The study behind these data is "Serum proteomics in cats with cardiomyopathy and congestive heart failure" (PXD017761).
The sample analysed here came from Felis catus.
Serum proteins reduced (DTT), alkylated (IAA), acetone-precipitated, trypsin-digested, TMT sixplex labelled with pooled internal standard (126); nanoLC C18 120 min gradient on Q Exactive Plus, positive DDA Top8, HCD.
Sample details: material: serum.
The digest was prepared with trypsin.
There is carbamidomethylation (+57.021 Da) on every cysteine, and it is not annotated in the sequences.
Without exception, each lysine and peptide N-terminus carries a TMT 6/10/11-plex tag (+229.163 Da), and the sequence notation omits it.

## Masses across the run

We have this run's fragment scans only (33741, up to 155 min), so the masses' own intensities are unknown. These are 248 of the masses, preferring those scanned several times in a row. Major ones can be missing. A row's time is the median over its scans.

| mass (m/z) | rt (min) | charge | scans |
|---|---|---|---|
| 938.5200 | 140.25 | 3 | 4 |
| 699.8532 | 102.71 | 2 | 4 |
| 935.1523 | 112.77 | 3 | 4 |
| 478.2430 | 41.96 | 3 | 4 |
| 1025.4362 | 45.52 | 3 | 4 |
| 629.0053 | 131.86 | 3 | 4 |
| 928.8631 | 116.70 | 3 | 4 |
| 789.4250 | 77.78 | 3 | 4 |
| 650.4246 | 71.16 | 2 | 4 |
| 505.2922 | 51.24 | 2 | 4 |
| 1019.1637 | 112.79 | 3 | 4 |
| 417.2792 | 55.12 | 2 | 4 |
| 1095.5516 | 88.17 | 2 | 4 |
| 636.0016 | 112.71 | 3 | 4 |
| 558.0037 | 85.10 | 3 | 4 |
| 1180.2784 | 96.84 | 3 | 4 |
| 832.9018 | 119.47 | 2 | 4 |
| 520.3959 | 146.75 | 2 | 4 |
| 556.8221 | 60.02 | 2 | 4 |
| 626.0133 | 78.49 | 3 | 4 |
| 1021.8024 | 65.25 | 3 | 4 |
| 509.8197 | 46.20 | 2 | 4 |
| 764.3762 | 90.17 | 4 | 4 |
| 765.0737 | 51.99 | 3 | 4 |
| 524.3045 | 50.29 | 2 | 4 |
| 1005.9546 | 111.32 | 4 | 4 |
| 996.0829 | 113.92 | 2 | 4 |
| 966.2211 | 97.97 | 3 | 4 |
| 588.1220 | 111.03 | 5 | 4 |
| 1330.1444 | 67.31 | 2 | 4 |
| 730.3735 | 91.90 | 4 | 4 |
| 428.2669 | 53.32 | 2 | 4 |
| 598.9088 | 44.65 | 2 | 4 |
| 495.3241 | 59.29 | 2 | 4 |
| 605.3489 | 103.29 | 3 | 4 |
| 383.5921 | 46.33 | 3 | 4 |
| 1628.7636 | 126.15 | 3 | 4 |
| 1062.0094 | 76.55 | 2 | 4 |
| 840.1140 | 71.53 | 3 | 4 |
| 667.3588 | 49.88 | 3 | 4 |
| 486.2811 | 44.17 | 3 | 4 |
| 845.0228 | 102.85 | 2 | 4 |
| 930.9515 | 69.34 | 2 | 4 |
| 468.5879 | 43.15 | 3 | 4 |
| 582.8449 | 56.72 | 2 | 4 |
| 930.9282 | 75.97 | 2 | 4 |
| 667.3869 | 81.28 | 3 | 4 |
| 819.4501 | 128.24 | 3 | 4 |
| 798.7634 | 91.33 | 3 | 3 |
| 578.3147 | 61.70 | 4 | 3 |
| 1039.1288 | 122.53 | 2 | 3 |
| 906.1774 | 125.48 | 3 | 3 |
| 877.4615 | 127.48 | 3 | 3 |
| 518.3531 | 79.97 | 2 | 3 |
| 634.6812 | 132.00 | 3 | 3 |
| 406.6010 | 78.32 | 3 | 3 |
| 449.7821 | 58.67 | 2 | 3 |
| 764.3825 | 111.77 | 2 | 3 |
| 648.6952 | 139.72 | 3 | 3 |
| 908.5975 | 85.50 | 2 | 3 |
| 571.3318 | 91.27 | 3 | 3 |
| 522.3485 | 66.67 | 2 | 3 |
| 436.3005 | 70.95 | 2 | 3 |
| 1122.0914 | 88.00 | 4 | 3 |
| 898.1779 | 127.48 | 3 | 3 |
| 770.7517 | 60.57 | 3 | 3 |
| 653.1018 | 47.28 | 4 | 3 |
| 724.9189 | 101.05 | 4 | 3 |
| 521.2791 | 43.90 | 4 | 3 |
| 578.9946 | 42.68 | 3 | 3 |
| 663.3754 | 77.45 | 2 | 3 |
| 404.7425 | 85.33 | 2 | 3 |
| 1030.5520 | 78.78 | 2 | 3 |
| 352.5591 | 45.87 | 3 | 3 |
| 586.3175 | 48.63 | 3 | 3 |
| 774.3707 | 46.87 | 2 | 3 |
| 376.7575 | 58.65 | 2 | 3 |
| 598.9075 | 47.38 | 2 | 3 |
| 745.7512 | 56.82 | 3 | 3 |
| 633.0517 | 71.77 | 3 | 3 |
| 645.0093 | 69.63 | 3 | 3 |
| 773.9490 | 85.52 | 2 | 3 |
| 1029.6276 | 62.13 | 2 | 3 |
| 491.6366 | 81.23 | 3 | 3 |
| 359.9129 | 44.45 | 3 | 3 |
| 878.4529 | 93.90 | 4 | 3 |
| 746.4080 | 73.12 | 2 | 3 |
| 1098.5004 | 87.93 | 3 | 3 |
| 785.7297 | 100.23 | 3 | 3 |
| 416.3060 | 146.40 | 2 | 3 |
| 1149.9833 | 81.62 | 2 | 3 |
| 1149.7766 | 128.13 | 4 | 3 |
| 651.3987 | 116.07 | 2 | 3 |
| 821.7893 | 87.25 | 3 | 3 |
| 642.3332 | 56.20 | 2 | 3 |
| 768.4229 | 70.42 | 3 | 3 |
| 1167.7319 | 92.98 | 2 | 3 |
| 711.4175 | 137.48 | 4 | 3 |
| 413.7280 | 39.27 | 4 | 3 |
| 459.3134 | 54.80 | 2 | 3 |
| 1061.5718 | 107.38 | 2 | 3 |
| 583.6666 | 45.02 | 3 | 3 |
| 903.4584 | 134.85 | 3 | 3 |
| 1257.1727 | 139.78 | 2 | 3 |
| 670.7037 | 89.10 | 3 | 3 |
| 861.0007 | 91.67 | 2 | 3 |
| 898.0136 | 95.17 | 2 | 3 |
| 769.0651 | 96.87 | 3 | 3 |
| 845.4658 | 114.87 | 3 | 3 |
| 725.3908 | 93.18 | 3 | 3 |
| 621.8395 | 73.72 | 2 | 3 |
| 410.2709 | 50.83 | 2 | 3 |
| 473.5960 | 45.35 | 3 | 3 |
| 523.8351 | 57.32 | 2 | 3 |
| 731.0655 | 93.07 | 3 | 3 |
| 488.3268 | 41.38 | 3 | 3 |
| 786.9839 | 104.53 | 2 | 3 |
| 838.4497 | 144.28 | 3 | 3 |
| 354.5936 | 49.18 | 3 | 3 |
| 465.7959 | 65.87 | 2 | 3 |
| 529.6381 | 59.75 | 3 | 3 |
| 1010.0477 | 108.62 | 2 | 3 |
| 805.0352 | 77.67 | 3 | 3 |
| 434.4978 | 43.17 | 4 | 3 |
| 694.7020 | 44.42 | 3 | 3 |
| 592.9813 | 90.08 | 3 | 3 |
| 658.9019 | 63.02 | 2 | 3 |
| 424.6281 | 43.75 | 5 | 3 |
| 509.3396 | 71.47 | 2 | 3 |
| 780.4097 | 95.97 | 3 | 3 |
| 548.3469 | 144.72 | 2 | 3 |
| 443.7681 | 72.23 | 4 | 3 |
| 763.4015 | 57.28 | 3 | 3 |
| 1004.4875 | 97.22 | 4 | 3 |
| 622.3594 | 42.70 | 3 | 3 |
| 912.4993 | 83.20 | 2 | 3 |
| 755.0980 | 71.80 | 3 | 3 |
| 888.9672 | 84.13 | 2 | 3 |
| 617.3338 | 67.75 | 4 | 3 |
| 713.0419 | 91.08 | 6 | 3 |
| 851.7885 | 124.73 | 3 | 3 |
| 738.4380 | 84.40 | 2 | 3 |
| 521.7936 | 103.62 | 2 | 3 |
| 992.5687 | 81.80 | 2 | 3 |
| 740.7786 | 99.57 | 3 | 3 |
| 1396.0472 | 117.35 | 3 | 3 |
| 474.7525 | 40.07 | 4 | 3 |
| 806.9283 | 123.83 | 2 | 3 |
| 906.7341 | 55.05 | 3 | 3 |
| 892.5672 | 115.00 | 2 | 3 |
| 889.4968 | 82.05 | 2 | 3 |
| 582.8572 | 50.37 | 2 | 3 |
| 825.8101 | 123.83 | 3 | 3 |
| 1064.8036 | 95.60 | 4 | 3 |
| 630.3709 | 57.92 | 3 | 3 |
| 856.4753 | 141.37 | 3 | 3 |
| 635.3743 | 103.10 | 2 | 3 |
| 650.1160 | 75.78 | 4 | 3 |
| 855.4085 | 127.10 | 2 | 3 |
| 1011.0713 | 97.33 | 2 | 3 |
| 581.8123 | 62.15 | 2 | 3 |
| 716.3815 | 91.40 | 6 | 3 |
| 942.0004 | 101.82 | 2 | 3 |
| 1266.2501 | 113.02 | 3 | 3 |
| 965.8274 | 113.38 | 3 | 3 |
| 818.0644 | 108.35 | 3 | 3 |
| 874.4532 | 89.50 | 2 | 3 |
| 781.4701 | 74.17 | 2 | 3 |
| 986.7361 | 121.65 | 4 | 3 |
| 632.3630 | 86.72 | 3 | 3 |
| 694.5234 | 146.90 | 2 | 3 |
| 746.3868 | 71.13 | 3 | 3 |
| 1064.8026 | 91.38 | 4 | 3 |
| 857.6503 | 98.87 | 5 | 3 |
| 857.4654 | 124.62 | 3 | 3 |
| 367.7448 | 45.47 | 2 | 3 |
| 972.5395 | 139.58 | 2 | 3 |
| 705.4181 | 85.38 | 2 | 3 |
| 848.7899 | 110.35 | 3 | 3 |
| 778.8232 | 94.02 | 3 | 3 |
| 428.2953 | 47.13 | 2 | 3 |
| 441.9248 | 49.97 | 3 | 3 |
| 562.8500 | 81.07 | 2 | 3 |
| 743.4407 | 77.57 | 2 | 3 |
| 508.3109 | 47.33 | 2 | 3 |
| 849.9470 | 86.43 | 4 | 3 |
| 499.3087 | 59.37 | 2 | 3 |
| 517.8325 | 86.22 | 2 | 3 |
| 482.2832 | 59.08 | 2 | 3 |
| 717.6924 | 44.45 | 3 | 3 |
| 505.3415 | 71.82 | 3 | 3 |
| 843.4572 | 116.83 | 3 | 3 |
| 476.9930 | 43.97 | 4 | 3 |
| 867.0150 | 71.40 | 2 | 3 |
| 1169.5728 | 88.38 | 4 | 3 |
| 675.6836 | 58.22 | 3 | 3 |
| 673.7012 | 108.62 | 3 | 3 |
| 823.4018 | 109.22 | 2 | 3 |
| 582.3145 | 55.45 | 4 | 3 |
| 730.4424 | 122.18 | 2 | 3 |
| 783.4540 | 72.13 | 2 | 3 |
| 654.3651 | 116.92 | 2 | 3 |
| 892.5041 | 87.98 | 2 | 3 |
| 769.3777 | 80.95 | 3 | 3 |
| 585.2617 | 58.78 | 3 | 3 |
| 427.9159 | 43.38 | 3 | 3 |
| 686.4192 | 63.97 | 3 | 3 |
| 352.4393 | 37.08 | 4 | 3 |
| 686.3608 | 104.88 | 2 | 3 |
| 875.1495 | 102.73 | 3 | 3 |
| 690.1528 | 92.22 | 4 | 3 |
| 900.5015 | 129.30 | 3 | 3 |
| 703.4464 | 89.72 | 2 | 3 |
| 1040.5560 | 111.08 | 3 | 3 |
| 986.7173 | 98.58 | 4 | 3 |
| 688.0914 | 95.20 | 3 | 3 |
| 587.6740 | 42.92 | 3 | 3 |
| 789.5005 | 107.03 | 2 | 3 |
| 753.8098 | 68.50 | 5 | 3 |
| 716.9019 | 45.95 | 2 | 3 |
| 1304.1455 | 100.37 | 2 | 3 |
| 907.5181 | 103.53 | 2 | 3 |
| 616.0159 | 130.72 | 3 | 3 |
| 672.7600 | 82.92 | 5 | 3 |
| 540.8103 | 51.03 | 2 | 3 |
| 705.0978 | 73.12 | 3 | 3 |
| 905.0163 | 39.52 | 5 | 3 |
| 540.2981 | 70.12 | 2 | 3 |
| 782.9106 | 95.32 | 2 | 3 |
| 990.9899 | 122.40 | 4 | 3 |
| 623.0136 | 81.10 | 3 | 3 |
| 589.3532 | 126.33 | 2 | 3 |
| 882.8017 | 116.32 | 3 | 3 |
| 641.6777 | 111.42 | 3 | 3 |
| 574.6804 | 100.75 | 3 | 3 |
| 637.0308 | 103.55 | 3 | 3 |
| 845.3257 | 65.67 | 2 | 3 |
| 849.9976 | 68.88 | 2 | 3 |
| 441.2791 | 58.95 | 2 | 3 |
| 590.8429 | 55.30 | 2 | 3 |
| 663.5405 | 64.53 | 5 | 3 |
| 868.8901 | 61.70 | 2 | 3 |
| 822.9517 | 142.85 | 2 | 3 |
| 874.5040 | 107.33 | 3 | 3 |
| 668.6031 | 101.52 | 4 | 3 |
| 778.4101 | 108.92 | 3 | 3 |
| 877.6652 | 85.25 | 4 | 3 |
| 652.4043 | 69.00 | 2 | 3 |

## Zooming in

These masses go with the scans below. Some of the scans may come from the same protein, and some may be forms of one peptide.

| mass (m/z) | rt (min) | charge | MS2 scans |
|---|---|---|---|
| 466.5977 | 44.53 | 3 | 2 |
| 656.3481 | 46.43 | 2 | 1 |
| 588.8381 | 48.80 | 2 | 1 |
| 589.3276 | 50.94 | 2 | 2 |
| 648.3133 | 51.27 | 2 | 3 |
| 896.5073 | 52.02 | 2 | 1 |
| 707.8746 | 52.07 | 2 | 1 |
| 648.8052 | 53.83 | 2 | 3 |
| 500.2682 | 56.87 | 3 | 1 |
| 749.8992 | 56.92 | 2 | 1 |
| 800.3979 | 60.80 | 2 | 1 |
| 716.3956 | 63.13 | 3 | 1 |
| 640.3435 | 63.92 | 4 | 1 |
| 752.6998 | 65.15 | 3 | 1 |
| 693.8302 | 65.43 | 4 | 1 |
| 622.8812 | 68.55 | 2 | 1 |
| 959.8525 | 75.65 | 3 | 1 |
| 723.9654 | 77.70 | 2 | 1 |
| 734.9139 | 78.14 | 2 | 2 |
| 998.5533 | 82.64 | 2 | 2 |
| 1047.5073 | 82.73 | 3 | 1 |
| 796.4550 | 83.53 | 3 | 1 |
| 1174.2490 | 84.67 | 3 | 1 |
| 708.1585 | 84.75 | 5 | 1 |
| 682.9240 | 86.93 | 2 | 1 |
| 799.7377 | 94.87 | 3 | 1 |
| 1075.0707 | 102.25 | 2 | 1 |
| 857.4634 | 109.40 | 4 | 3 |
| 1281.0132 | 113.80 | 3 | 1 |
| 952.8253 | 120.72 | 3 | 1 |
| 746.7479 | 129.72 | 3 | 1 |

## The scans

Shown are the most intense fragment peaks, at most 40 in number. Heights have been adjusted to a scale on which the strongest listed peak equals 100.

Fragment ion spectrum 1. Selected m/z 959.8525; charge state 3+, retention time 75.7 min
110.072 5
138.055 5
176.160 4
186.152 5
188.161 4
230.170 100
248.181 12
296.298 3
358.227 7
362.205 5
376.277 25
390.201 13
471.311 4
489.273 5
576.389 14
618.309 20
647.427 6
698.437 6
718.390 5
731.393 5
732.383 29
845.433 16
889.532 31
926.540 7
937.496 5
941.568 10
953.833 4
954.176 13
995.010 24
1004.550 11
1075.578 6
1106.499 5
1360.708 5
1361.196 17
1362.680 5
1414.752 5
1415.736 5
Annotated peaks: 376.28 (y1), 576.39 (y3), 647.43 (y4), 889.53 (y7), 1004.55 (y8), 1075.58 (y9), 1414.75 (y12), 390.20 (b1), 489.27 (b2), 618.31 (b3), 731.39 (b4), 1106.50 (b7), 732.38 (b8²⁺), 845.43 (b10²⁺), 937.50 (b12²⁺), 995.01 (b13²⁺), 362.21 (a1), 953.83 (precursor-H2O³⁺), 954.18 (precursor-NH3³⁺), 230.17 (tag ion)
Ranked matches:
* CVEISCQKPEIAN[+0.9840]GNAASLK (99%)
From: Sushi domain-containing protein (CFH, A0ABI7ZF47)

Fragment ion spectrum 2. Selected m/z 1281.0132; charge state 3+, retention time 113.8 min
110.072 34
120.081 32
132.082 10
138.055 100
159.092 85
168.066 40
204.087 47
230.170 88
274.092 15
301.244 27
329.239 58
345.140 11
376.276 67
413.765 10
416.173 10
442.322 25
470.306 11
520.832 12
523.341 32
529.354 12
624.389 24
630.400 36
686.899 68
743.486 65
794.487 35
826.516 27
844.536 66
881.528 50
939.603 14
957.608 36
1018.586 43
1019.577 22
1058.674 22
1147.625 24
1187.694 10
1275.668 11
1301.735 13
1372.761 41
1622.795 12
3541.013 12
Annotated peaks: 376.28 (y1), 523.34 (y2), 624.39 (y3), 794.49 (y5), 881.53 (y6), 1018.59 (y7), 1147.63 (y8), 329.24 (b1), 442.32 (b2), 529.35 (b3), 630.40 (b4), 743.49 (b5), 844.54 (b6), 957.61 (b7), 1058.67 (b8), 1187.69 (b9), 1301.74 (b10), 826.52 (b6-H2O), 939.60 (b7-H2O), 301.24 (a1), 345.14 (internal TEN), 416.17 (internal TENA), 110.07 (imm. H), 120.08 (imm. F), 159.09 (imm. W), 230.17 (tag ion)
Ranked matches:
* VLSTLTITENAWLSQSVFTCNVEHSGLTFK (99%)
From: Ig-like domain-containing protein (A0ABI7Y275)

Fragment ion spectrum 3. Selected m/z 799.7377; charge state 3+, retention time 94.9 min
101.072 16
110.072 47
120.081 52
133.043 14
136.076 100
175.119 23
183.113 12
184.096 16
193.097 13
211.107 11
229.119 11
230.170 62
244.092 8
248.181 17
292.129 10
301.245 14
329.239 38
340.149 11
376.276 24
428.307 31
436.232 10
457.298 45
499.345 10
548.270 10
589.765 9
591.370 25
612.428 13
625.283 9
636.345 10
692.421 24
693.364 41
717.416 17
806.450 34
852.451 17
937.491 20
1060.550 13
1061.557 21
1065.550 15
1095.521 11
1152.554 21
Annotated peaks: 175.12 (y1), 436.23 (y3), 329.24 (b1), 428.31 (b2), 591.37 (b3), 692.42 (b4), 852.45 (b5), 1095.52 (b7), 1152.55 (b8), 1061.56 (y9-H2O), 301.25 (a1), 244.09 (internal NE), 292.13 (internal YQ), 101.07 (imm. Q), 120.08 (imm. F), 133.04 (imm. C(cam)), 136.08 (imm. Y), 230.17 (tag ion)
Ranked matches:
* VVYTCNEGYQMLGTINFR isolated at M+3 (99%)
From: Sushi domain-containing protein (CFH, A0ABI7ZF47)

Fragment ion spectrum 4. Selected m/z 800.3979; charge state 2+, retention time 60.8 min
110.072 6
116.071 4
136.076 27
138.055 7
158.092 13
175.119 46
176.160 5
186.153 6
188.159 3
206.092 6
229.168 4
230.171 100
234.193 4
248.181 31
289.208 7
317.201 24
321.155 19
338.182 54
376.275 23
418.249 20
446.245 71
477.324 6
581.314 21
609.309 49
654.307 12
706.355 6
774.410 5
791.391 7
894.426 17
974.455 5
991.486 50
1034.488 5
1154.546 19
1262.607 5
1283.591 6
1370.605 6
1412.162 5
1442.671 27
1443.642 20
Annotated peaks: 175.12 (y1), 338.18 (y2), 894.43 (y8), 991.49 (y9), 1154.55 (y10), 1283.59 (y11), 317.20 (b1), 446.25 (b2), 609.31 (b3), 706.36 (b4), 1034.49 (b8), 1262.61 (b10), 158.09 (y1-NH3), 321.16 (y2-NH3), 974.46 (y9-NH3), 289.21 (a1), 418.25 (a2), 581.31 (a3), 791.39 (precursor-H2O²⁺), 136.08 (imm. Y), 230.17 (tag ion)
Ranked matches:
* SEYPPGSSVEYR (99%)
From: Sushi domain-containing protein (CFH, A0ABI7ZF47)

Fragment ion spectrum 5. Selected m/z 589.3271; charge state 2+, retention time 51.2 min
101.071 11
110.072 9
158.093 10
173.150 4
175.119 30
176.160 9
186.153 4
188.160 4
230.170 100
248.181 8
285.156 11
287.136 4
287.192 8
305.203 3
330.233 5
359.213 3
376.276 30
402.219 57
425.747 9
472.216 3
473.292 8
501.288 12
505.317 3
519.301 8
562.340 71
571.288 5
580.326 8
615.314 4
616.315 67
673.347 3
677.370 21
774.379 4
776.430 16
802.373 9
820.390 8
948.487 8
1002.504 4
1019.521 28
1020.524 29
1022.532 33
Annotated peaks: 376.28 (y1), 505.32 (y2), 562.34 (y3), 677.37 (y4), 776.43 (y5), 287.19 (b1), 402.22 (b2), 501.29 (b3), 616.32 (b4), 802.37 (b6), 473.29 (a3), 774.38 (a6), 580.33 (precursor-H2O²⁺), 230.17 (tag ion)
Ranked matches:
* GDVN[+0.9840]GEK (99%)
From: Glutathione peroxidase (GPX3, A0ABI7YDU6)

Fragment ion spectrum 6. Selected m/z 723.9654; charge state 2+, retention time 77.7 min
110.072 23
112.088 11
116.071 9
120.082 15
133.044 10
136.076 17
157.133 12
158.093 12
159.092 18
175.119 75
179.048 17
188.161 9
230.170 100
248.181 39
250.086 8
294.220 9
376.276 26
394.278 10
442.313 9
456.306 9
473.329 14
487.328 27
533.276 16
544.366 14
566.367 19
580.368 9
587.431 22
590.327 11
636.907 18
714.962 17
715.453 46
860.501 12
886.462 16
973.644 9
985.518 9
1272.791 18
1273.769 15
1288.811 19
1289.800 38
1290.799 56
Annotated peaks: 175.12 (y1), 860.50 (y7), 587.43 (b1), 973.64 (b5), 487.33 (b5²⁺), 580.37 (b6²⁺), 1272.79 (b7), 636.91 (b7²⁺), 158.09 (y1-NH3), 714.96 (precursor-H2O²⁺), 715.45 (precursor-NH3²⁺), 112.09 (imm. R-NH3), 159.09 (imm. W), 230.17 (tag ion)
Ranked matches:
* KISVSWLR (90%)
From: Ig-like domain-containing protein (A0ABI7Y275)

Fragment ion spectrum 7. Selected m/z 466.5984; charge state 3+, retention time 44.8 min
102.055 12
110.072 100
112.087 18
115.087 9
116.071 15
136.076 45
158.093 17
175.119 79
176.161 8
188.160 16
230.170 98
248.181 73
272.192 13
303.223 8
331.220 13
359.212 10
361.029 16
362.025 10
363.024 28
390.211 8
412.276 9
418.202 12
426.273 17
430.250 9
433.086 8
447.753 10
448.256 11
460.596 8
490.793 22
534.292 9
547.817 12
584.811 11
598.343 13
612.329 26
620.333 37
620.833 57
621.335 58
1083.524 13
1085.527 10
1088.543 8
Annotated peaks: 175.12 (y1), 418.20 (y3), 534.29 (y6²⁺), 331.22 (b1), 426.27 (b3²⁺), 490.79 (b4²⁺), 547.82 (b5²⁺), 612.33 (b6²⁺), 158.09 (y1-NH3), 303.22 (a1), 460.60 (precursor-H2O³⁺), 102.06 (imm. E), 112.09 (imm. R-NH3), 136.08 (imm. Y), 230.17 (tag ion)
Ranked matches:
* TYKENER (95%)
From: Sushi domain-containing protein (CFH, A0ABI7ZF47)

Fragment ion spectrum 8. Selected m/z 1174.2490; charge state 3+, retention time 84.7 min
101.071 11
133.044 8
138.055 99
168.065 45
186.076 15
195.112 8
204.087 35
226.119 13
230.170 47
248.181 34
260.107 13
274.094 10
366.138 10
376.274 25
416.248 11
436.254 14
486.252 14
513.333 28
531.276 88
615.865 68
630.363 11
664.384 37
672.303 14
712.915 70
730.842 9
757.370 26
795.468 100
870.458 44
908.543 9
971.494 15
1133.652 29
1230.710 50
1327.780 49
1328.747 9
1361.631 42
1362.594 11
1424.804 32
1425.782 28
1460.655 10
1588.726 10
Annotated peaks: 376.27 (y1), 513.33 (y2), 795.47 (y5), 908.54 (y6), 1133.65 (y8), 1230.71 (y9), 615.87 (y9²⁺), 1327.78 (y10), 664.38 (y10²⁺), 1424.80 (y11), 712.92 (y11²⁺), 416.25 (b1), 531.28 (b2), 757.37 (b4), 870.46 (b5), 971.49 (b6), 1361.63 (b9), 1588.73 (b11), 195.11 (internal PP), 226.12 (internal PQ), 260.11 (internal QM), 436.25 (internal PPQI), 101.07 (imm. Q), 133.04 (imm. C(cam)), 230.17 (tag ion)
Ranked matches:
* WDPELTCTEVQMQSCPPPPQIPNAHK isolated at M+2 (95%)
From: Sushi domain-containing protein (CFH, A0ABI7ZF47)

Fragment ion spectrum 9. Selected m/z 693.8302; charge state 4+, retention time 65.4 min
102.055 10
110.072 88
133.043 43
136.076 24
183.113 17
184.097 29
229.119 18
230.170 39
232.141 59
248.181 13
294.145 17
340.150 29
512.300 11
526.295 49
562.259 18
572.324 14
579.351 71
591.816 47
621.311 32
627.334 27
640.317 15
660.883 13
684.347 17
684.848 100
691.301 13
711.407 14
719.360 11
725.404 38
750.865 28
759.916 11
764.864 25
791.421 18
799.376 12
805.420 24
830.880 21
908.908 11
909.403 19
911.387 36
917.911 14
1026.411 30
Annotated peaks: 232.14 (y2), 562.26 (y5), 691.30 (y6), 911.39 (y8), 1026.41 (y9), 572.32 (b3), 579.35 (b6²⁺), 660.88 (b7²⁺), 725.40 (b8²⁺), 805.42 (b9²⁺), 621.31 (b11³⁺), 640.32 (b12³⁺), 229.12 (internal LD), 102.06 (imm. E), 110.07 (imm. H), 133.04 (imm. C(cam)), 136.08 (imm. Y), 230.17 (tag ion)
Ranked matches:
* LNDKLDYECHDGYESQDGR (99%)
From: Sushi domain-containing protein (CFH, A0ABI7ZF47)

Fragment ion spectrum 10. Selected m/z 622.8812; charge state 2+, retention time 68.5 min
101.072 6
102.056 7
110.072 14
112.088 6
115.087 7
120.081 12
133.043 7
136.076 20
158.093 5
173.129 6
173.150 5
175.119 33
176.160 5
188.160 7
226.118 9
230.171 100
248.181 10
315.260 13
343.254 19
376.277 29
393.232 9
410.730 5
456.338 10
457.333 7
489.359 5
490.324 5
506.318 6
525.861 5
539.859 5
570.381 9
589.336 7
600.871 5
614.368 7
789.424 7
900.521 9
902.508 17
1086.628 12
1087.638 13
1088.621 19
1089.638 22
Annotated peaks: 175.12 (y1), 789.42 (y7), 902.51 (y8), 343.25 (b1), 456.34 (b2), 570.38 (b3), 158.09 (y1-NH3), 315.26 (a1), 614.37 (precursor-NH3²⁺), 101.07 (imm. Q), 112.09 (imm. R-NH3), 230.17 (tag ion)
Ranked matches:
* ILNTQASIR (98%)
From: Ig-like domain-containing protein (A0ABI7Y275)

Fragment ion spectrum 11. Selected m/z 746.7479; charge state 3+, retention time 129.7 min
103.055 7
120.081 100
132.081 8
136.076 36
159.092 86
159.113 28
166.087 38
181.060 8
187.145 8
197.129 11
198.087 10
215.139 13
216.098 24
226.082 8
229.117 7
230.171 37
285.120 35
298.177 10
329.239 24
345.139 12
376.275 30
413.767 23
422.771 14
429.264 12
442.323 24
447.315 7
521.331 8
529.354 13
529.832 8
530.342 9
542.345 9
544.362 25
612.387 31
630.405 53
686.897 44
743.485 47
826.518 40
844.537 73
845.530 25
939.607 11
Relative to scan 2, this peptide measures about 1602.80 Da lighter. Shared peaks include that scan's b1, b2, b3, b4, b5 and b6.
Annotated peaks: 166.09 (y1), 329.24 (b1), 442.32 (b2), 529.35 (b3), 630.41 (b4), 743.49 (b5), 844.54 (b6), 612.39 (b4-H2O), 826.52 (b6-H2O), 939.61 (b7-H2O), 187.15 (internal TL-CO), 197.13 (internal TL-H2O), 198.09 (internal SQ-H2O), 215.14 (internal TL), 216.10 (internal SQ), 345.14 (internal TEN), 120.08 (imm. F), 159.09 (imm. W), 230.17 (tag ion)
Ranked matches:
* VLSTLTITENAWLSQSVF (90%)
From: Ig-like domain-containing protein (A0ABI7Y275)

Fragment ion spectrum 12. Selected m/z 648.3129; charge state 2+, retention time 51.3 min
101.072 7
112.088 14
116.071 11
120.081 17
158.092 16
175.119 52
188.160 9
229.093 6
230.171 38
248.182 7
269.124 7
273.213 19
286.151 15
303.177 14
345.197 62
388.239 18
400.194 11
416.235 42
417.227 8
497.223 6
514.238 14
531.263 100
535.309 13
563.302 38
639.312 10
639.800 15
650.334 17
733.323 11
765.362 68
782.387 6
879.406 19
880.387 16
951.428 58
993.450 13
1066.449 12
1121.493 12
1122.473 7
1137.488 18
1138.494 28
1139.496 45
Annotated peaks: 175.12 (y1), 303.18 (y2), 531.26 (y4), 733.32 (y6), 880.39 (y7), 951.43 (y8), 345.20 (b1), 416.24 (b2), 563.30 (b3), 650.33 (b4), 765.36 (b5), 879.41 (b6), 993.45 (b7), 158.09 (y1-NH3), 286.15 (y2-NH3), 400.19 (y3-NH3), 514.24 (y4-NH3), 388.24 (a2), 535.31 (a3), 639.31 (precursor-H2O²⁺), 639.80 (precursor-NH3²⁺), 229.09 (internal NN), 101.07 (imm. Q), 112.09 (imm. R-NH3), 120.08 (imm. F), 230.17 (tag ion)
Ranked matches:
* DAFSDNNQR (99%)
From: Ig-like domain-containing protein (A0ABI7Y275)

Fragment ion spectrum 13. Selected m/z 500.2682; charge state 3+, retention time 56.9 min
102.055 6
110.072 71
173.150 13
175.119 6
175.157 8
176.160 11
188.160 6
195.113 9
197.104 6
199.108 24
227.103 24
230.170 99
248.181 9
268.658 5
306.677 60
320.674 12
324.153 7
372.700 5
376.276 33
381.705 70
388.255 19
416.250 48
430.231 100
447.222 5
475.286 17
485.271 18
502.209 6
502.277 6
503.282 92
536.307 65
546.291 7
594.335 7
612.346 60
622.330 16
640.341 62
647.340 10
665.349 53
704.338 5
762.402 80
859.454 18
Annotated peaks: 376.28 (y1), 536.31 (y2), 268.66 (y2²⁺), 665.35 (y3), 762.40 (y4), 381.71 (y4²⁺), 859.45 (y5), 430.23 (y5²⁺), 416.25 (b1), 503.28 (b2), 640.34 (b3), 320.67 (b3²⁺), 647.34 (y3-H2O), 372.70 (y4-H2O²⁺), 485.27 (b2-H2O), 622.33 (b3-H2O), 388.26 (a1), 475.29 (a2), 612.35 (a3), 195.11 (internal PP), 199.11 (internal PE-CO), 227.10 (internal PE), 324.15 (internal PPE), 102.06 (imm. E), 110.07 (imm. H), 230.17 (tag ion)
Ranked matches:
* WSHPPECK (99%)
From: Sushi domain-containing protein (CFH, A0ABI7ZF47)

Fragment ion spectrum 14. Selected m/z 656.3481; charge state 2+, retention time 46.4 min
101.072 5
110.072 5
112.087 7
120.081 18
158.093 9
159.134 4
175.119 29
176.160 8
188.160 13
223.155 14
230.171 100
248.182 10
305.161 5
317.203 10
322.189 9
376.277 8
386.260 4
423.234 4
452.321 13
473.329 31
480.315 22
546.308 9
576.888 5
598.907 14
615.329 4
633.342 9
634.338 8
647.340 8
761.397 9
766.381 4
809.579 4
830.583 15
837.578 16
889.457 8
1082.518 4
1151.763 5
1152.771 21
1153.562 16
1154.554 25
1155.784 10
Annotated peaks: 175.12 (y1), 322.19 (y2), 423.23 (y3), 766.38 (y6), 317.20 (b1), 546.31 (b3), 633.34 (b4), 761.40 (b5), 889.46 (b6), 158.09 (y1-NH3), 305.16 (y2-NH3), 615.33 (b4-H2O), 647.34 (precursor-H2O²⁺), 101.07 (imm. Q), 112.09 (imm. R-NH3), 120.08 (imm. F), 230.17 (tag ion)
Ranked matches:
* SQTSQQTFR (99%)
From: Sushi domain-containing protein (CFH, A0ABI7ZF47)

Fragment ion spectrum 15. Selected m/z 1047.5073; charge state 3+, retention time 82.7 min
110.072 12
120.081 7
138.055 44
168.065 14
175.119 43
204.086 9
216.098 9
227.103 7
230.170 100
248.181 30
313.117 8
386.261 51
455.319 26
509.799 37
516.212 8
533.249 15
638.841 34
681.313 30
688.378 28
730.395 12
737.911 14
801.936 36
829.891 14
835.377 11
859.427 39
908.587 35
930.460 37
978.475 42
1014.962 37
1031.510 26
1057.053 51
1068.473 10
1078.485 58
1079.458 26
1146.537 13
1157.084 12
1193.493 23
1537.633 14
Annotated peaks: 175.12 (y1), 533.25 (y4), 835.38 (y7), 1078.49 (y9), 1193.49 (y10), 1537.63 (y13), 509.80 (b6²⁺), 638.84 (b8²⁺), 688.38 (b9²⁺), 737.91 (b10²⁺), 801.94 (b11²⁺), 1031.51 (b15²⁺), 216.10 (internal TGG), 230.17 (tag ion)
Ranked matches:
* TTGGKDEEVVQCLADGWSSQPTCR isolated at M+1 (75%)
* TTGGKDEEVVQ[+0.9840]CLADGWSSQPTCR (15%)
Either deamidation, or the instrument picked a heavier isotope.
From: Sushi domain-containing protein (F13B, A0ABI7W620)

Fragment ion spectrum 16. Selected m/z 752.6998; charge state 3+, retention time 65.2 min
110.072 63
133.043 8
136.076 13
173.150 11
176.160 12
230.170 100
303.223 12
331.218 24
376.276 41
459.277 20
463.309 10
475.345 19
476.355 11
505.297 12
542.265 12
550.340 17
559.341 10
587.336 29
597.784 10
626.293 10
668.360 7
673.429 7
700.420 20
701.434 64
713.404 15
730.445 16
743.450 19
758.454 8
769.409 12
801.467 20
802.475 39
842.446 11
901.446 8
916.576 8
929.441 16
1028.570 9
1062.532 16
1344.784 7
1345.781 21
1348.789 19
Annotated peaks: 376.28 (y1), 463.31 (y2), 550.34 (y3), 713.40 (y4), 842.45 (y5), 1062.53 (y7), 505.30 (b2), 668.36 (b3), 769.41 (b4), 929.44 (b5), 597.78 (b7²⁺), 626.29 (b8²⁺), 901.45 (a5), 110.07 (imm. H), 133.04 (imm. C(cam)), 136.08 (imm. Y), 230.17 (tag ion)
Ranked matches:
* FQYTCHQGYEYSSK (99%)
From: Sushi domain-containing protein (CFH, A0ABI7ZF47)

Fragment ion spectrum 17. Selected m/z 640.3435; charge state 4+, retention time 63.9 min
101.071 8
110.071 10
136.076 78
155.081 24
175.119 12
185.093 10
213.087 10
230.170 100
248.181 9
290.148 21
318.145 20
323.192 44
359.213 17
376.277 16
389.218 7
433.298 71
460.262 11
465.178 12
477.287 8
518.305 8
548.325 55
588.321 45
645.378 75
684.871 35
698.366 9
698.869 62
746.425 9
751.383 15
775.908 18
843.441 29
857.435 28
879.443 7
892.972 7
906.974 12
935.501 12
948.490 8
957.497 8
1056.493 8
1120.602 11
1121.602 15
Annotated peaks: 376.28 (y1), 433.30 (y2), 548.33 (y3), 645.38 (y4), 323.19 (y4²⁺), 746.43 (y5), 359.21 (b1), 460.26 (b2), 588.32 (b3), 751.38 (b4), 879.44 (b5), 698.87 (b7²⁺), 775.91 (b9²⁺), 857.44 (b10²⁺), 906.97 (b11²⁺), 957.50 (b12²⁺), 948.49 (b12-H2O²⁺), 155.08 (internal PG), 185.09 (internal PD-CO), 213.09 (internal PD), 318.15 (internal PGY), 101.07 (imm. Q), 136.08 (imm. Y), 230.17 (tag ion)
Ranked matches:
* ETQYQCKPGYVTPDGK (99%)
From: Sushi domain-containing protein (CFH, A0ABI7ZF47)

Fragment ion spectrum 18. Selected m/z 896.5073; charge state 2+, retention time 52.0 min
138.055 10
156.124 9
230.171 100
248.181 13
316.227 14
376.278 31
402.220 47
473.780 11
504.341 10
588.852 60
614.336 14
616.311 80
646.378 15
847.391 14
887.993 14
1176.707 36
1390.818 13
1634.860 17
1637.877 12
Compared with scan 5, the neutral mass is about 614.36 Da heavier. Recurring here: scan 5's b2, b4 and y1. Moved by the same mass: that scan's y3 to 1176.71 (y6 here), y5 to 1390.82 (y8 here).
Annotated peaks: 376.28 (y1), 504.34 (y2), 1176.71 (y6), 588.85 (y6²⁺), 646.38 (y7²⁺), 1390.82 (y8), 402.22 (b2), 616.31 (b4), 887.99 (precursor-NH3²⁺), 230.17 (tag ion)
Ranked matches:
* GDVN[+0.9840]GEKEQK (99%)
From: Glutathione peroxidase (GPX3, A0ABI7YDU6)

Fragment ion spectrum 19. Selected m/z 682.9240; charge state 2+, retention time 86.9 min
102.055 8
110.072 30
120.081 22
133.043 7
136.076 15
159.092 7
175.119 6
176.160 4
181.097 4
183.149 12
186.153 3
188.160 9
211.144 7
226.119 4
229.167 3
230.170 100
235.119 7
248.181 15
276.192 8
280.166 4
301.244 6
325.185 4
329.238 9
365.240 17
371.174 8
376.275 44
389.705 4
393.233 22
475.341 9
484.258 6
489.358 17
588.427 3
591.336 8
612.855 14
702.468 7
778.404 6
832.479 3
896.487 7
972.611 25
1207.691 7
Annotated peaks: 376.28 (y1), 489.36 (y2), 972.61 (y6), 393.23 (b1), 365.24 (a1), 371.17 (internal PLC), 484.26 (internal PLCI), 133.04 (imm. C(cam)), 136.08 (imm. Y), 230.17 (tag ion)
Ranked matches:
* YPLCIIK (85%)
From: Sushi domain-containing protein (F13B, A0ABI7W620)

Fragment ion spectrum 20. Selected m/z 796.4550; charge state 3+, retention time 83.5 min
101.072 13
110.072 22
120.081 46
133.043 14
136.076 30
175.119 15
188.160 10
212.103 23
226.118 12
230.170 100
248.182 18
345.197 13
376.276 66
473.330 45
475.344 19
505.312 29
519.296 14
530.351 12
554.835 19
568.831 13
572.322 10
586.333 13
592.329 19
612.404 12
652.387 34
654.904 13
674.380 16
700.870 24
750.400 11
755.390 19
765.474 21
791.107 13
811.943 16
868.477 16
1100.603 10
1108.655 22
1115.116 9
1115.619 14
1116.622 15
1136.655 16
Annotated peaks: 376.28 (y1), 652.39 (y3), 765.47 (y4), 519.30 (b8²⁺), 1136.66 (b9), 568.83 (b9²⁺), 674.38 (b11²⁺), 811.94 (b13²⁺), 868.48 (b14²⁺), 1108.66 (a9), 212.10 (internal PGG), 101.07 (imm. Q), 110.07 (imm. H), 120.08 (imm. F), 230.17 (tag ion)
Ranked matches:
* HVRPGGGFVPNFQLFEK (90%)
From: Glutathione peroxidase (GPX3, A0ABI7YDU6)

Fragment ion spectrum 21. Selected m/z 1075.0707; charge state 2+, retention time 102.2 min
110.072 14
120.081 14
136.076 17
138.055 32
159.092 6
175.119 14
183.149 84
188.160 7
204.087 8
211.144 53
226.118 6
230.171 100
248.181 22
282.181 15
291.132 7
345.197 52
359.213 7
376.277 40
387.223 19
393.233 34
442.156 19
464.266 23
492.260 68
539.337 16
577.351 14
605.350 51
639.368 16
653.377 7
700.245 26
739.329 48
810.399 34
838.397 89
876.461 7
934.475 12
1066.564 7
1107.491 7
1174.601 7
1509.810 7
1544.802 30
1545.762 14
Annotated peaks: 376.28 (y1), 539.34 (y2), 653.38 (y3), 1174.60 (y7), 1544.80 (y11), 345.20 (b1), 492.26 (b2), 605.35 (b3), 876.46 (b6), 464.27 (a2), 577.35 (a3), 1066.56 (precursor-NH3²⁺), 120.08 (imm. F), 136.08 (imm. Y), 159.09 (imm. W), 230.17 (tag ion)
Ranked matches:
* DFLPSSVTFSWNYK (99%)
From: Ig-like domain-containing protein (A0ABI7Y275)

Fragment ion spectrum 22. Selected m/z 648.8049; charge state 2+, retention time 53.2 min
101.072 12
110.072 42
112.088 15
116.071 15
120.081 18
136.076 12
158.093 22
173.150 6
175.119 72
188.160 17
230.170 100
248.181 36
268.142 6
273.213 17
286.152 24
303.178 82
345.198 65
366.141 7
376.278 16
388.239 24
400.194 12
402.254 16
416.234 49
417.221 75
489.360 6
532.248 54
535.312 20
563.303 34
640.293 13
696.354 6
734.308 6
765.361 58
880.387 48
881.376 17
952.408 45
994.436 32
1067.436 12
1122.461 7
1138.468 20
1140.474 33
Against scan 12, this peptide measures about 0.98 Da heavier. Recurring here: scan 12's b1, b2, b3, b5, y1 and y2. Shifted by that mass: that scan's b6 to 880.39, b7 to 994.44, y4 to 532.25, y6 to 734.31, y7 to 881.38.
Annotated peaks: 175.12 (y1), 303.18 (y2), 417.22 (y3), 532.25 (y4), 734.31 (y6), 881.38 (y7), 952.41 (y8), 345.20 (b1), 416.23 (b2), 563.30 (b3), 765.36 (b5), 880.39 (b6), 994.44 (b7), 158.09 (y1-NH3), 286.15 (y2-NH3), 400.19 (y3-NH3), 388.24 (a2), 535.31 (a3), 640.29 (precursor-NH3²⁺), 101.07 (imm. Q), 112.09 (imm. R-NH3), 120.08 (imm. F), 230.17 (tag ion)
Ranked matches:
* DAFSDN[+0.9840]NQR (99%)
From: Ig-like domain-containing protein (A0ABI7Y275)

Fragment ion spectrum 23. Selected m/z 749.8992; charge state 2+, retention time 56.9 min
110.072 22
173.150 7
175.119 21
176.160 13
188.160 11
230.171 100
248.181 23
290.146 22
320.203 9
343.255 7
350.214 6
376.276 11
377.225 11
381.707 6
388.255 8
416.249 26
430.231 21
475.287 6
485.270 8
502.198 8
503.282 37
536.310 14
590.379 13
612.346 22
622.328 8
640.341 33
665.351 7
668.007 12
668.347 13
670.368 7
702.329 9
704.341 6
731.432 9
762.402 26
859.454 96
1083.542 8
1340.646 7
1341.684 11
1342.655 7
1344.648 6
The same neutral mass as scan 13, at another charge and at about the same time. The peaks in common include scan 13's b3, y1, y2, y3, y4, y4²⁺, y5 and y5²⁺.
Annotated peaks: 376.28 (y1), 536.31 (y2), 665.35 (y3), 762.40 (y4), 381.71 (y4²⁺), 859.45 (y5), 430.23 (y5²⁺), 1083.54 (y7), 416.25 (b1), 503.28 (b2), 640.34 (b3), 485.27 (b2-H2O), 622.33 (b3-H2O), 388.26 (a1), 475.29 (a2), 612.35 (a3), 110.07 (imm. H), 230.17 (tag ion)
Ranked matches:
* WSHPPECK (99%)
From: Sushi domain-containing protein (CFH, A0ABI7ZF47)

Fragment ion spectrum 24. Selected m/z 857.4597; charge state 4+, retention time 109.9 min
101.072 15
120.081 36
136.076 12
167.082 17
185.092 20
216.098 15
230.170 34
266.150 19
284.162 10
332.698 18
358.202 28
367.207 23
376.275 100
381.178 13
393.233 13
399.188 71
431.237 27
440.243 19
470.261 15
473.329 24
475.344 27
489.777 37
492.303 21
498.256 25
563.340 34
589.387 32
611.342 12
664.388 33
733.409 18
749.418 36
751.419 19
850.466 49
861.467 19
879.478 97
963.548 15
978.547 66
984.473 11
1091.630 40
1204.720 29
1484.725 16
Annotated peaks: 376.28 (y1), 475.34 (y2), 589.39 (y3), 749.42 (y4), 850.47 (y5), 963.55 (y6), 1484.73 (y11), 393.23 (b1), 492.30 (b2), 563.34 (b3), 664.39 (b4), 751.42 (b5), 879.48 (b6), 978.55 (b7), 1091.63 (b8), 1204.72 (b9), 733.41 (b5-H2O), 861.47 (b6-H2O), 167.08 (internal PS-H2O), 185.09 (internal PS), 216.10 (internal SQ), 266.15 (internal PSV-H2O), 284.16 (internal PSV), 399.19 (internal PSVD), 498.26 (internal PSVDV), 611.34 (internal PSVDVL), 101.07 (imm. Q), 120.08 (imm. F), 136.08 (imm. Y), 230.17 (tag ion)
Ranked matches:
* YVATSQVLLPSVDVLQGSDDFLTCNVK (99%)
From: Ig-like domain-containing protein (A0ABI7Y275)

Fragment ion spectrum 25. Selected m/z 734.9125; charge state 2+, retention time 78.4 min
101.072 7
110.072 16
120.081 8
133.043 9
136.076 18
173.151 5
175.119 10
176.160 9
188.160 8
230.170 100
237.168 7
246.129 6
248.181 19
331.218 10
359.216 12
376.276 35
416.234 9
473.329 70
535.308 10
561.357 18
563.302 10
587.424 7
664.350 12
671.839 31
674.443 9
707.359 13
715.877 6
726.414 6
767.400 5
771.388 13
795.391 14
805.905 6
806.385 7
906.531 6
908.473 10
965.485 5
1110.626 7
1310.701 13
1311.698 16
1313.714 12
Annotated peaks: 376.28 (y1), 561.36 (y3), 674.44 (y4), 906.53 (y6), 1110.63 (y8), 359.22 (b1), 416.23 (b2), 563.30 (b3), 664.35 (b4), 795.39 (b5), 908.47 (b6), 965.49 (b7), 331.22 (a1), 535.31 (a3), 767.40 (a5), 101.07 (imm. Q), 120.08 (imm. F), 230.17 (tag ion)
Ranked matches:
* EGFTMIGQK (90%)
From: Sushi domain-containing protein (CFH, A0ABI7ZF47)

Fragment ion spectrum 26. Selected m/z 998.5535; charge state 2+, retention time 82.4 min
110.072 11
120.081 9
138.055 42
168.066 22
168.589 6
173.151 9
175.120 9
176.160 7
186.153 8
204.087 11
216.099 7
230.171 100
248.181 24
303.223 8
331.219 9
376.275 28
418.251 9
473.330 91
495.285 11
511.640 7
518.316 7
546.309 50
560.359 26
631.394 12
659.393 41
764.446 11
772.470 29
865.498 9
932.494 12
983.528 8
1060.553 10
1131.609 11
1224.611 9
Annotated peaks: 376.28 (y1), 473.33 (y2), 560.36 (y3), 764.45 (y5), 865.50 (y6), 1224.61 (y9), 331.22 (b1), 418.25 (b2), 546.31 (b3), 659.39 (b4), 772.47 (b5), 932.49 (b6), 1060.55 (b7), 1131.61 (b8), 303.22 (a1), 518.32 (a3), 631.39 (a4), 216.10 (internal SQ), 120.08 (imm. F), 230.17 (tag ion)
Ranked matches:
* TSQLLCQATGFSPK (99%)
From: Ig-like domain-containing protein (A0ABI7Y275)

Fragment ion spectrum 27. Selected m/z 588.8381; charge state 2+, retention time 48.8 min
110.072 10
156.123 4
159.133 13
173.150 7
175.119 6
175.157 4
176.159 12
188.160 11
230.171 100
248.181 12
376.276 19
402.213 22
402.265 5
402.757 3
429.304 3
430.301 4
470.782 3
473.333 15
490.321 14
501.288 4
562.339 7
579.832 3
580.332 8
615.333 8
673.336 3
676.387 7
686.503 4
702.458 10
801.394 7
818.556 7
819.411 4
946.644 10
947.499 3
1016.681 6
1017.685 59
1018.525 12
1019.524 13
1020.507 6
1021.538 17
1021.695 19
Relative to scan 5, the neutral mass is about 0.98 Da lighter. The peaks in common include scan 5's b2, b3, y1 and y3. Shifted by that mass: scan 5's b4 to 615.33, b6 to 801.39, y4 to 676.39.
Annotated peaks: 376.28 (y1), 562.34 (y3), 676.39 (y4), 402.21 (b2), 501.29 (b3), 615.33 (b4), 801.39 (b6), 579.83 (precursor-H2O²⁺), 580.33 (precursor-NH3²⁺), 230.17 (tag ion)
Ranked matches:
* GDVNGEK (95%)
From: Glutathione peroxidase (GPX3, A0ABI7YDU6)

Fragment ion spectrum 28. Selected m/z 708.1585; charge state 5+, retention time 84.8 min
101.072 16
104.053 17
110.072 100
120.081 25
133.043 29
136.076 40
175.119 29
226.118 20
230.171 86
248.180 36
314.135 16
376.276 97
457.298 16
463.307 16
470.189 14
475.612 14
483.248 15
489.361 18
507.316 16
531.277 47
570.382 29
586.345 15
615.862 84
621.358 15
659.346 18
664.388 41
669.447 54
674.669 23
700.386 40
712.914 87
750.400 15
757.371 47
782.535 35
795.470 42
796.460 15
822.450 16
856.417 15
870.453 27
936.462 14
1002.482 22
Annotated peaks: 376.28 (y1), 795.47 (y5), 615.86 (y9²⁺), 664.39 (y10²⁺), 712.91 (y11²⁺), 475.61 (y11³⁺), 531.28 (b2), 757.37 (b4), 870.45 (b5), 226.12 (internal PQ), 101.07 (imm. Q), 104.05 (imm. M), 110.07 (imm. H), 133.04 (imm. C(cam)), 230.17 (tag ion)
Ranked matches:
* WDPELTCTEVQM[+15.9949]QSCPPPPQIPNAHK isolated at M+2 (85%)
From: Sushi domain-containing protein (CFH, A0ABI7ZF47)

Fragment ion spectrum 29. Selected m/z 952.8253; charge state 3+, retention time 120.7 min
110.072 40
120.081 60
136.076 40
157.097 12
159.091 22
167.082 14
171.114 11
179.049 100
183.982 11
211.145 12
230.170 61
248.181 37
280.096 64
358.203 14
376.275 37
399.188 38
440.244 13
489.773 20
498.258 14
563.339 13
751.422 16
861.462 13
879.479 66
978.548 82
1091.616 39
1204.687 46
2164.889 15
Relative to scan 24, the neutral mass is about 570.36 Da lighter. The peaks in common include scan 24's b3, b5, b6 and b7.
Annotated peaks: 179.05 (y1), 280.10 (y2), 563.34 (b3), 751.42 (b5), 879.48 (b6), 978.55 (b7), 861.46 (b6-H2O), 171.11 (internal VA), 211.15 (internal LP), 399.19 (internal PSVD), 498.26 (internal PSVDV), 120.08 (imm. F), 136.08 (imm. Y), 230.17 (tag ion)
Ranked matches:
* YVATSQVLLPSVDVLQGSDDFLTC (90%)
From: Ig-like domain-containing protein (A0ABI7Y275)

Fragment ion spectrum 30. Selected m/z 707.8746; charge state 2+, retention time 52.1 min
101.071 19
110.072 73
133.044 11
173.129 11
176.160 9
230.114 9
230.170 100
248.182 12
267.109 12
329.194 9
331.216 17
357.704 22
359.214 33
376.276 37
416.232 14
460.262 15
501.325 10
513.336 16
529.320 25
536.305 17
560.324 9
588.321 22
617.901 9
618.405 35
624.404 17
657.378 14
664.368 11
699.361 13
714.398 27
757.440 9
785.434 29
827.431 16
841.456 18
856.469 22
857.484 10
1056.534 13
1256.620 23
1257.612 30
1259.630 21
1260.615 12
Compared with scan 17, this peptide measures about 1143.61 Da lighter. Shared peaks include that scan's b1, b2, b3 and y1.
Annotated peaks: 376.28 (y1), 536.31 (y2), 664.37 (y3), 827.43 (y4), 1056.53 (y6), 359.21 (b1), 460.26 (b2), 588.32 (b3), 331.22 (a1), 560.32 (a3), 699.36 (precursor-NH3²⁺), 101.07 (imm. Q), 133.04 (imm. C(cam)), 230.17 (tag ion)
Ranked matches:
* ETQYQCK (99%)
From: Sushi domain-containing protein (CFH, A0ABI7ZF47)

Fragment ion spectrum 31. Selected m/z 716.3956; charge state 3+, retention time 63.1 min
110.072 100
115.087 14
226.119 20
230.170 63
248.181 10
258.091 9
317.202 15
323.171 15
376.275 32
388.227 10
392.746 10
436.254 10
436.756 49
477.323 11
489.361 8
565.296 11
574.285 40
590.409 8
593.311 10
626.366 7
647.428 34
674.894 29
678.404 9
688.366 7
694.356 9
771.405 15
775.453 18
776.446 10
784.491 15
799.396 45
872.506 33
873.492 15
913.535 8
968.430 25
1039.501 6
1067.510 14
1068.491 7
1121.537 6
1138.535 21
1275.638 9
Annotated peaks: 376.28 (y1), 489.36 (y2), 590.41 (y3), 647.43 (y4), 784.49 (y5), 392.75 (y5²⁺), 913.54 (y6), 626.37 (y9²⁺), 674.89 (y10²⁺), 317.20 (b1), 574.29 (b3), 799.40 (b5), 771.41 (a5), 226.12 (internal PQ), 258.09 (internal PC), 323.17 (internal PQP), 436.25 (internal PPQI), 565.30 (internal PPQIE), 110.07 (imm. H), 230.17 (tag ion)
Ranked matches:
* SPCPQPPQIEHGTIK (99%)
From: Sushi domain-containing protein (CFH, A0ABI7ZF47)

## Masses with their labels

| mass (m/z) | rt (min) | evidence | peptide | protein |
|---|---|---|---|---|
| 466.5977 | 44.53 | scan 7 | TYKENER | CFH |
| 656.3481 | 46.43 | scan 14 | SQTSQQTFR | CFH |
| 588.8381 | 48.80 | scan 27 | GDVNGEK | GPX3 |
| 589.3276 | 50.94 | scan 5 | GDVN[+0.9840]GEK | GPX3 |
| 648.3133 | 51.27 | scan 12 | DAFSDNNQR | Ig-like domain-containing protein (A0ABI7Y275) |
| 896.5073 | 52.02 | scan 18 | GDVN[+0.9840]GEKEQK | GPX3 |
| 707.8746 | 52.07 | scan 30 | ETQYQCK | CFH |
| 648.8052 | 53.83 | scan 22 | DAFSDN[+0.9840]NQR | Ig-like domain-containing protein (A0ABI7Y275) |
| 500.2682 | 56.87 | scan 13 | WSHPPECK | CFH |
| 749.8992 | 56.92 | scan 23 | WSHPPECK | CFH |
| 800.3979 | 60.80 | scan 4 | SEYPPGSSVEYR | CFH |
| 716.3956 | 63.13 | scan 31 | SPCPQPPQIEHGTIK | CFH |
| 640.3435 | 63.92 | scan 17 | ETQYQCKPGYVTPDGK | CFH |
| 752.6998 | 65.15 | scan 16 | FQYTCHQGYEYSSK | CFH |
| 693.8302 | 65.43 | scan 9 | LNDKLDYECHDGYESQDGR | CFH |
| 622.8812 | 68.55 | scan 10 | ILNTQASIR | Ig-like domain-containing protein (A0ABI7Y275) |
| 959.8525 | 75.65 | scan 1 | CVEISCQKPEIAN[+0.9840]GNAASLK | CFH |
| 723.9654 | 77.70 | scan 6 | KISVSWLR | Ig-like domain-containing protein (A0ABI7Y275) |
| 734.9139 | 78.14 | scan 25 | EGFTMIGQK | CFH |
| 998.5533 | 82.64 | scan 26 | TSQLLCQATGFSPK | Ig-like domain-containing protein (A0ABI7Y275) |
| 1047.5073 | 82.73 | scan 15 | TTGGKDEEVVQCLADGWSSQPTCR isolated at M+1 (uncertain) | F13B |
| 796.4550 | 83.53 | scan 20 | HVRPGGGFVPNFQLFEK | GPX3 |
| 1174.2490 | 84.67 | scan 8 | WDPELTCTEVQMQSCPPPPQIPNAHK isolated at M+2 | CFH |
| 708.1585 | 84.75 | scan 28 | WDPELTCTEVQM[+15.9949]QSCPPPPQIPNAHK isolated at M+2 | CFH |
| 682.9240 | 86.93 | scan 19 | YPLCIIK | F13B |
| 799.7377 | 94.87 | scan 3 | VVYTCNEGYQMLGTINFR isolated at M+3 | CFH |
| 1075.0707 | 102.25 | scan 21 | DFLPSSVTFSWNYK | Ig-like domain-containing protein (A0ABI7Y275) |
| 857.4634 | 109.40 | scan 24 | YVATSQVLLPSVDVLQGSDDFLTCNVK | Ig-like domain-containing protein (A0ABI7Y275) |
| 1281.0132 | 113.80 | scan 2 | VLSTLTITENAWLSQSVFTCNVEHSGLTFK | Ig-like domain-containing protein (A0ABI7Y275) |
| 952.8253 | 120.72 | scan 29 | YVATSQVLLPSVDVLQGSDDFLTC | Ig-like domain-containing protein (A0ABI7Y275) |
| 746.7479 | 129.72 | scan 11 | VLSTLTITENAWLSQSVF | Ig-like domain-containing protein (A0ABI7Y275) |

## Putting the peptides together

- Scans 1, 3, 4, 7, 8, 9, 13, 14, 16, 17, 23, 25, 28, 30 and 31: 13 peptides of Sushi domain-containing protein (CFH, A0ABI7ZF47). These scans cover residues 110-127, 205-224, 226-246, 472-487, 528-546, 721-729, 796-821, 867-881, 985-992, 1074-1085 and 1155-1163 of its 1181 residues.
- Scans 2, 6, 10, 11, 12, 21, 22, 24, 26 and 29: 9 peptides of Ig-like domain-containing protein (A0ABI7Y275). These scans cover residues 7-20, 42-68, 98-128, 156-185 and 193-201 of its 256 residues.
- Scans 5, 18, 20 and 27: 3 peptides of Glutathione peroxidase (GPX3, A0ABI7YDU6). These scans cover residues 120-146 of its 225 residues.
- Scans 15 and 19: 2 peptides of Sushi domain-containing protein (F13B, A0ABI7W620). These scans cover residues 124-147 and 512-518 of its 661 residues.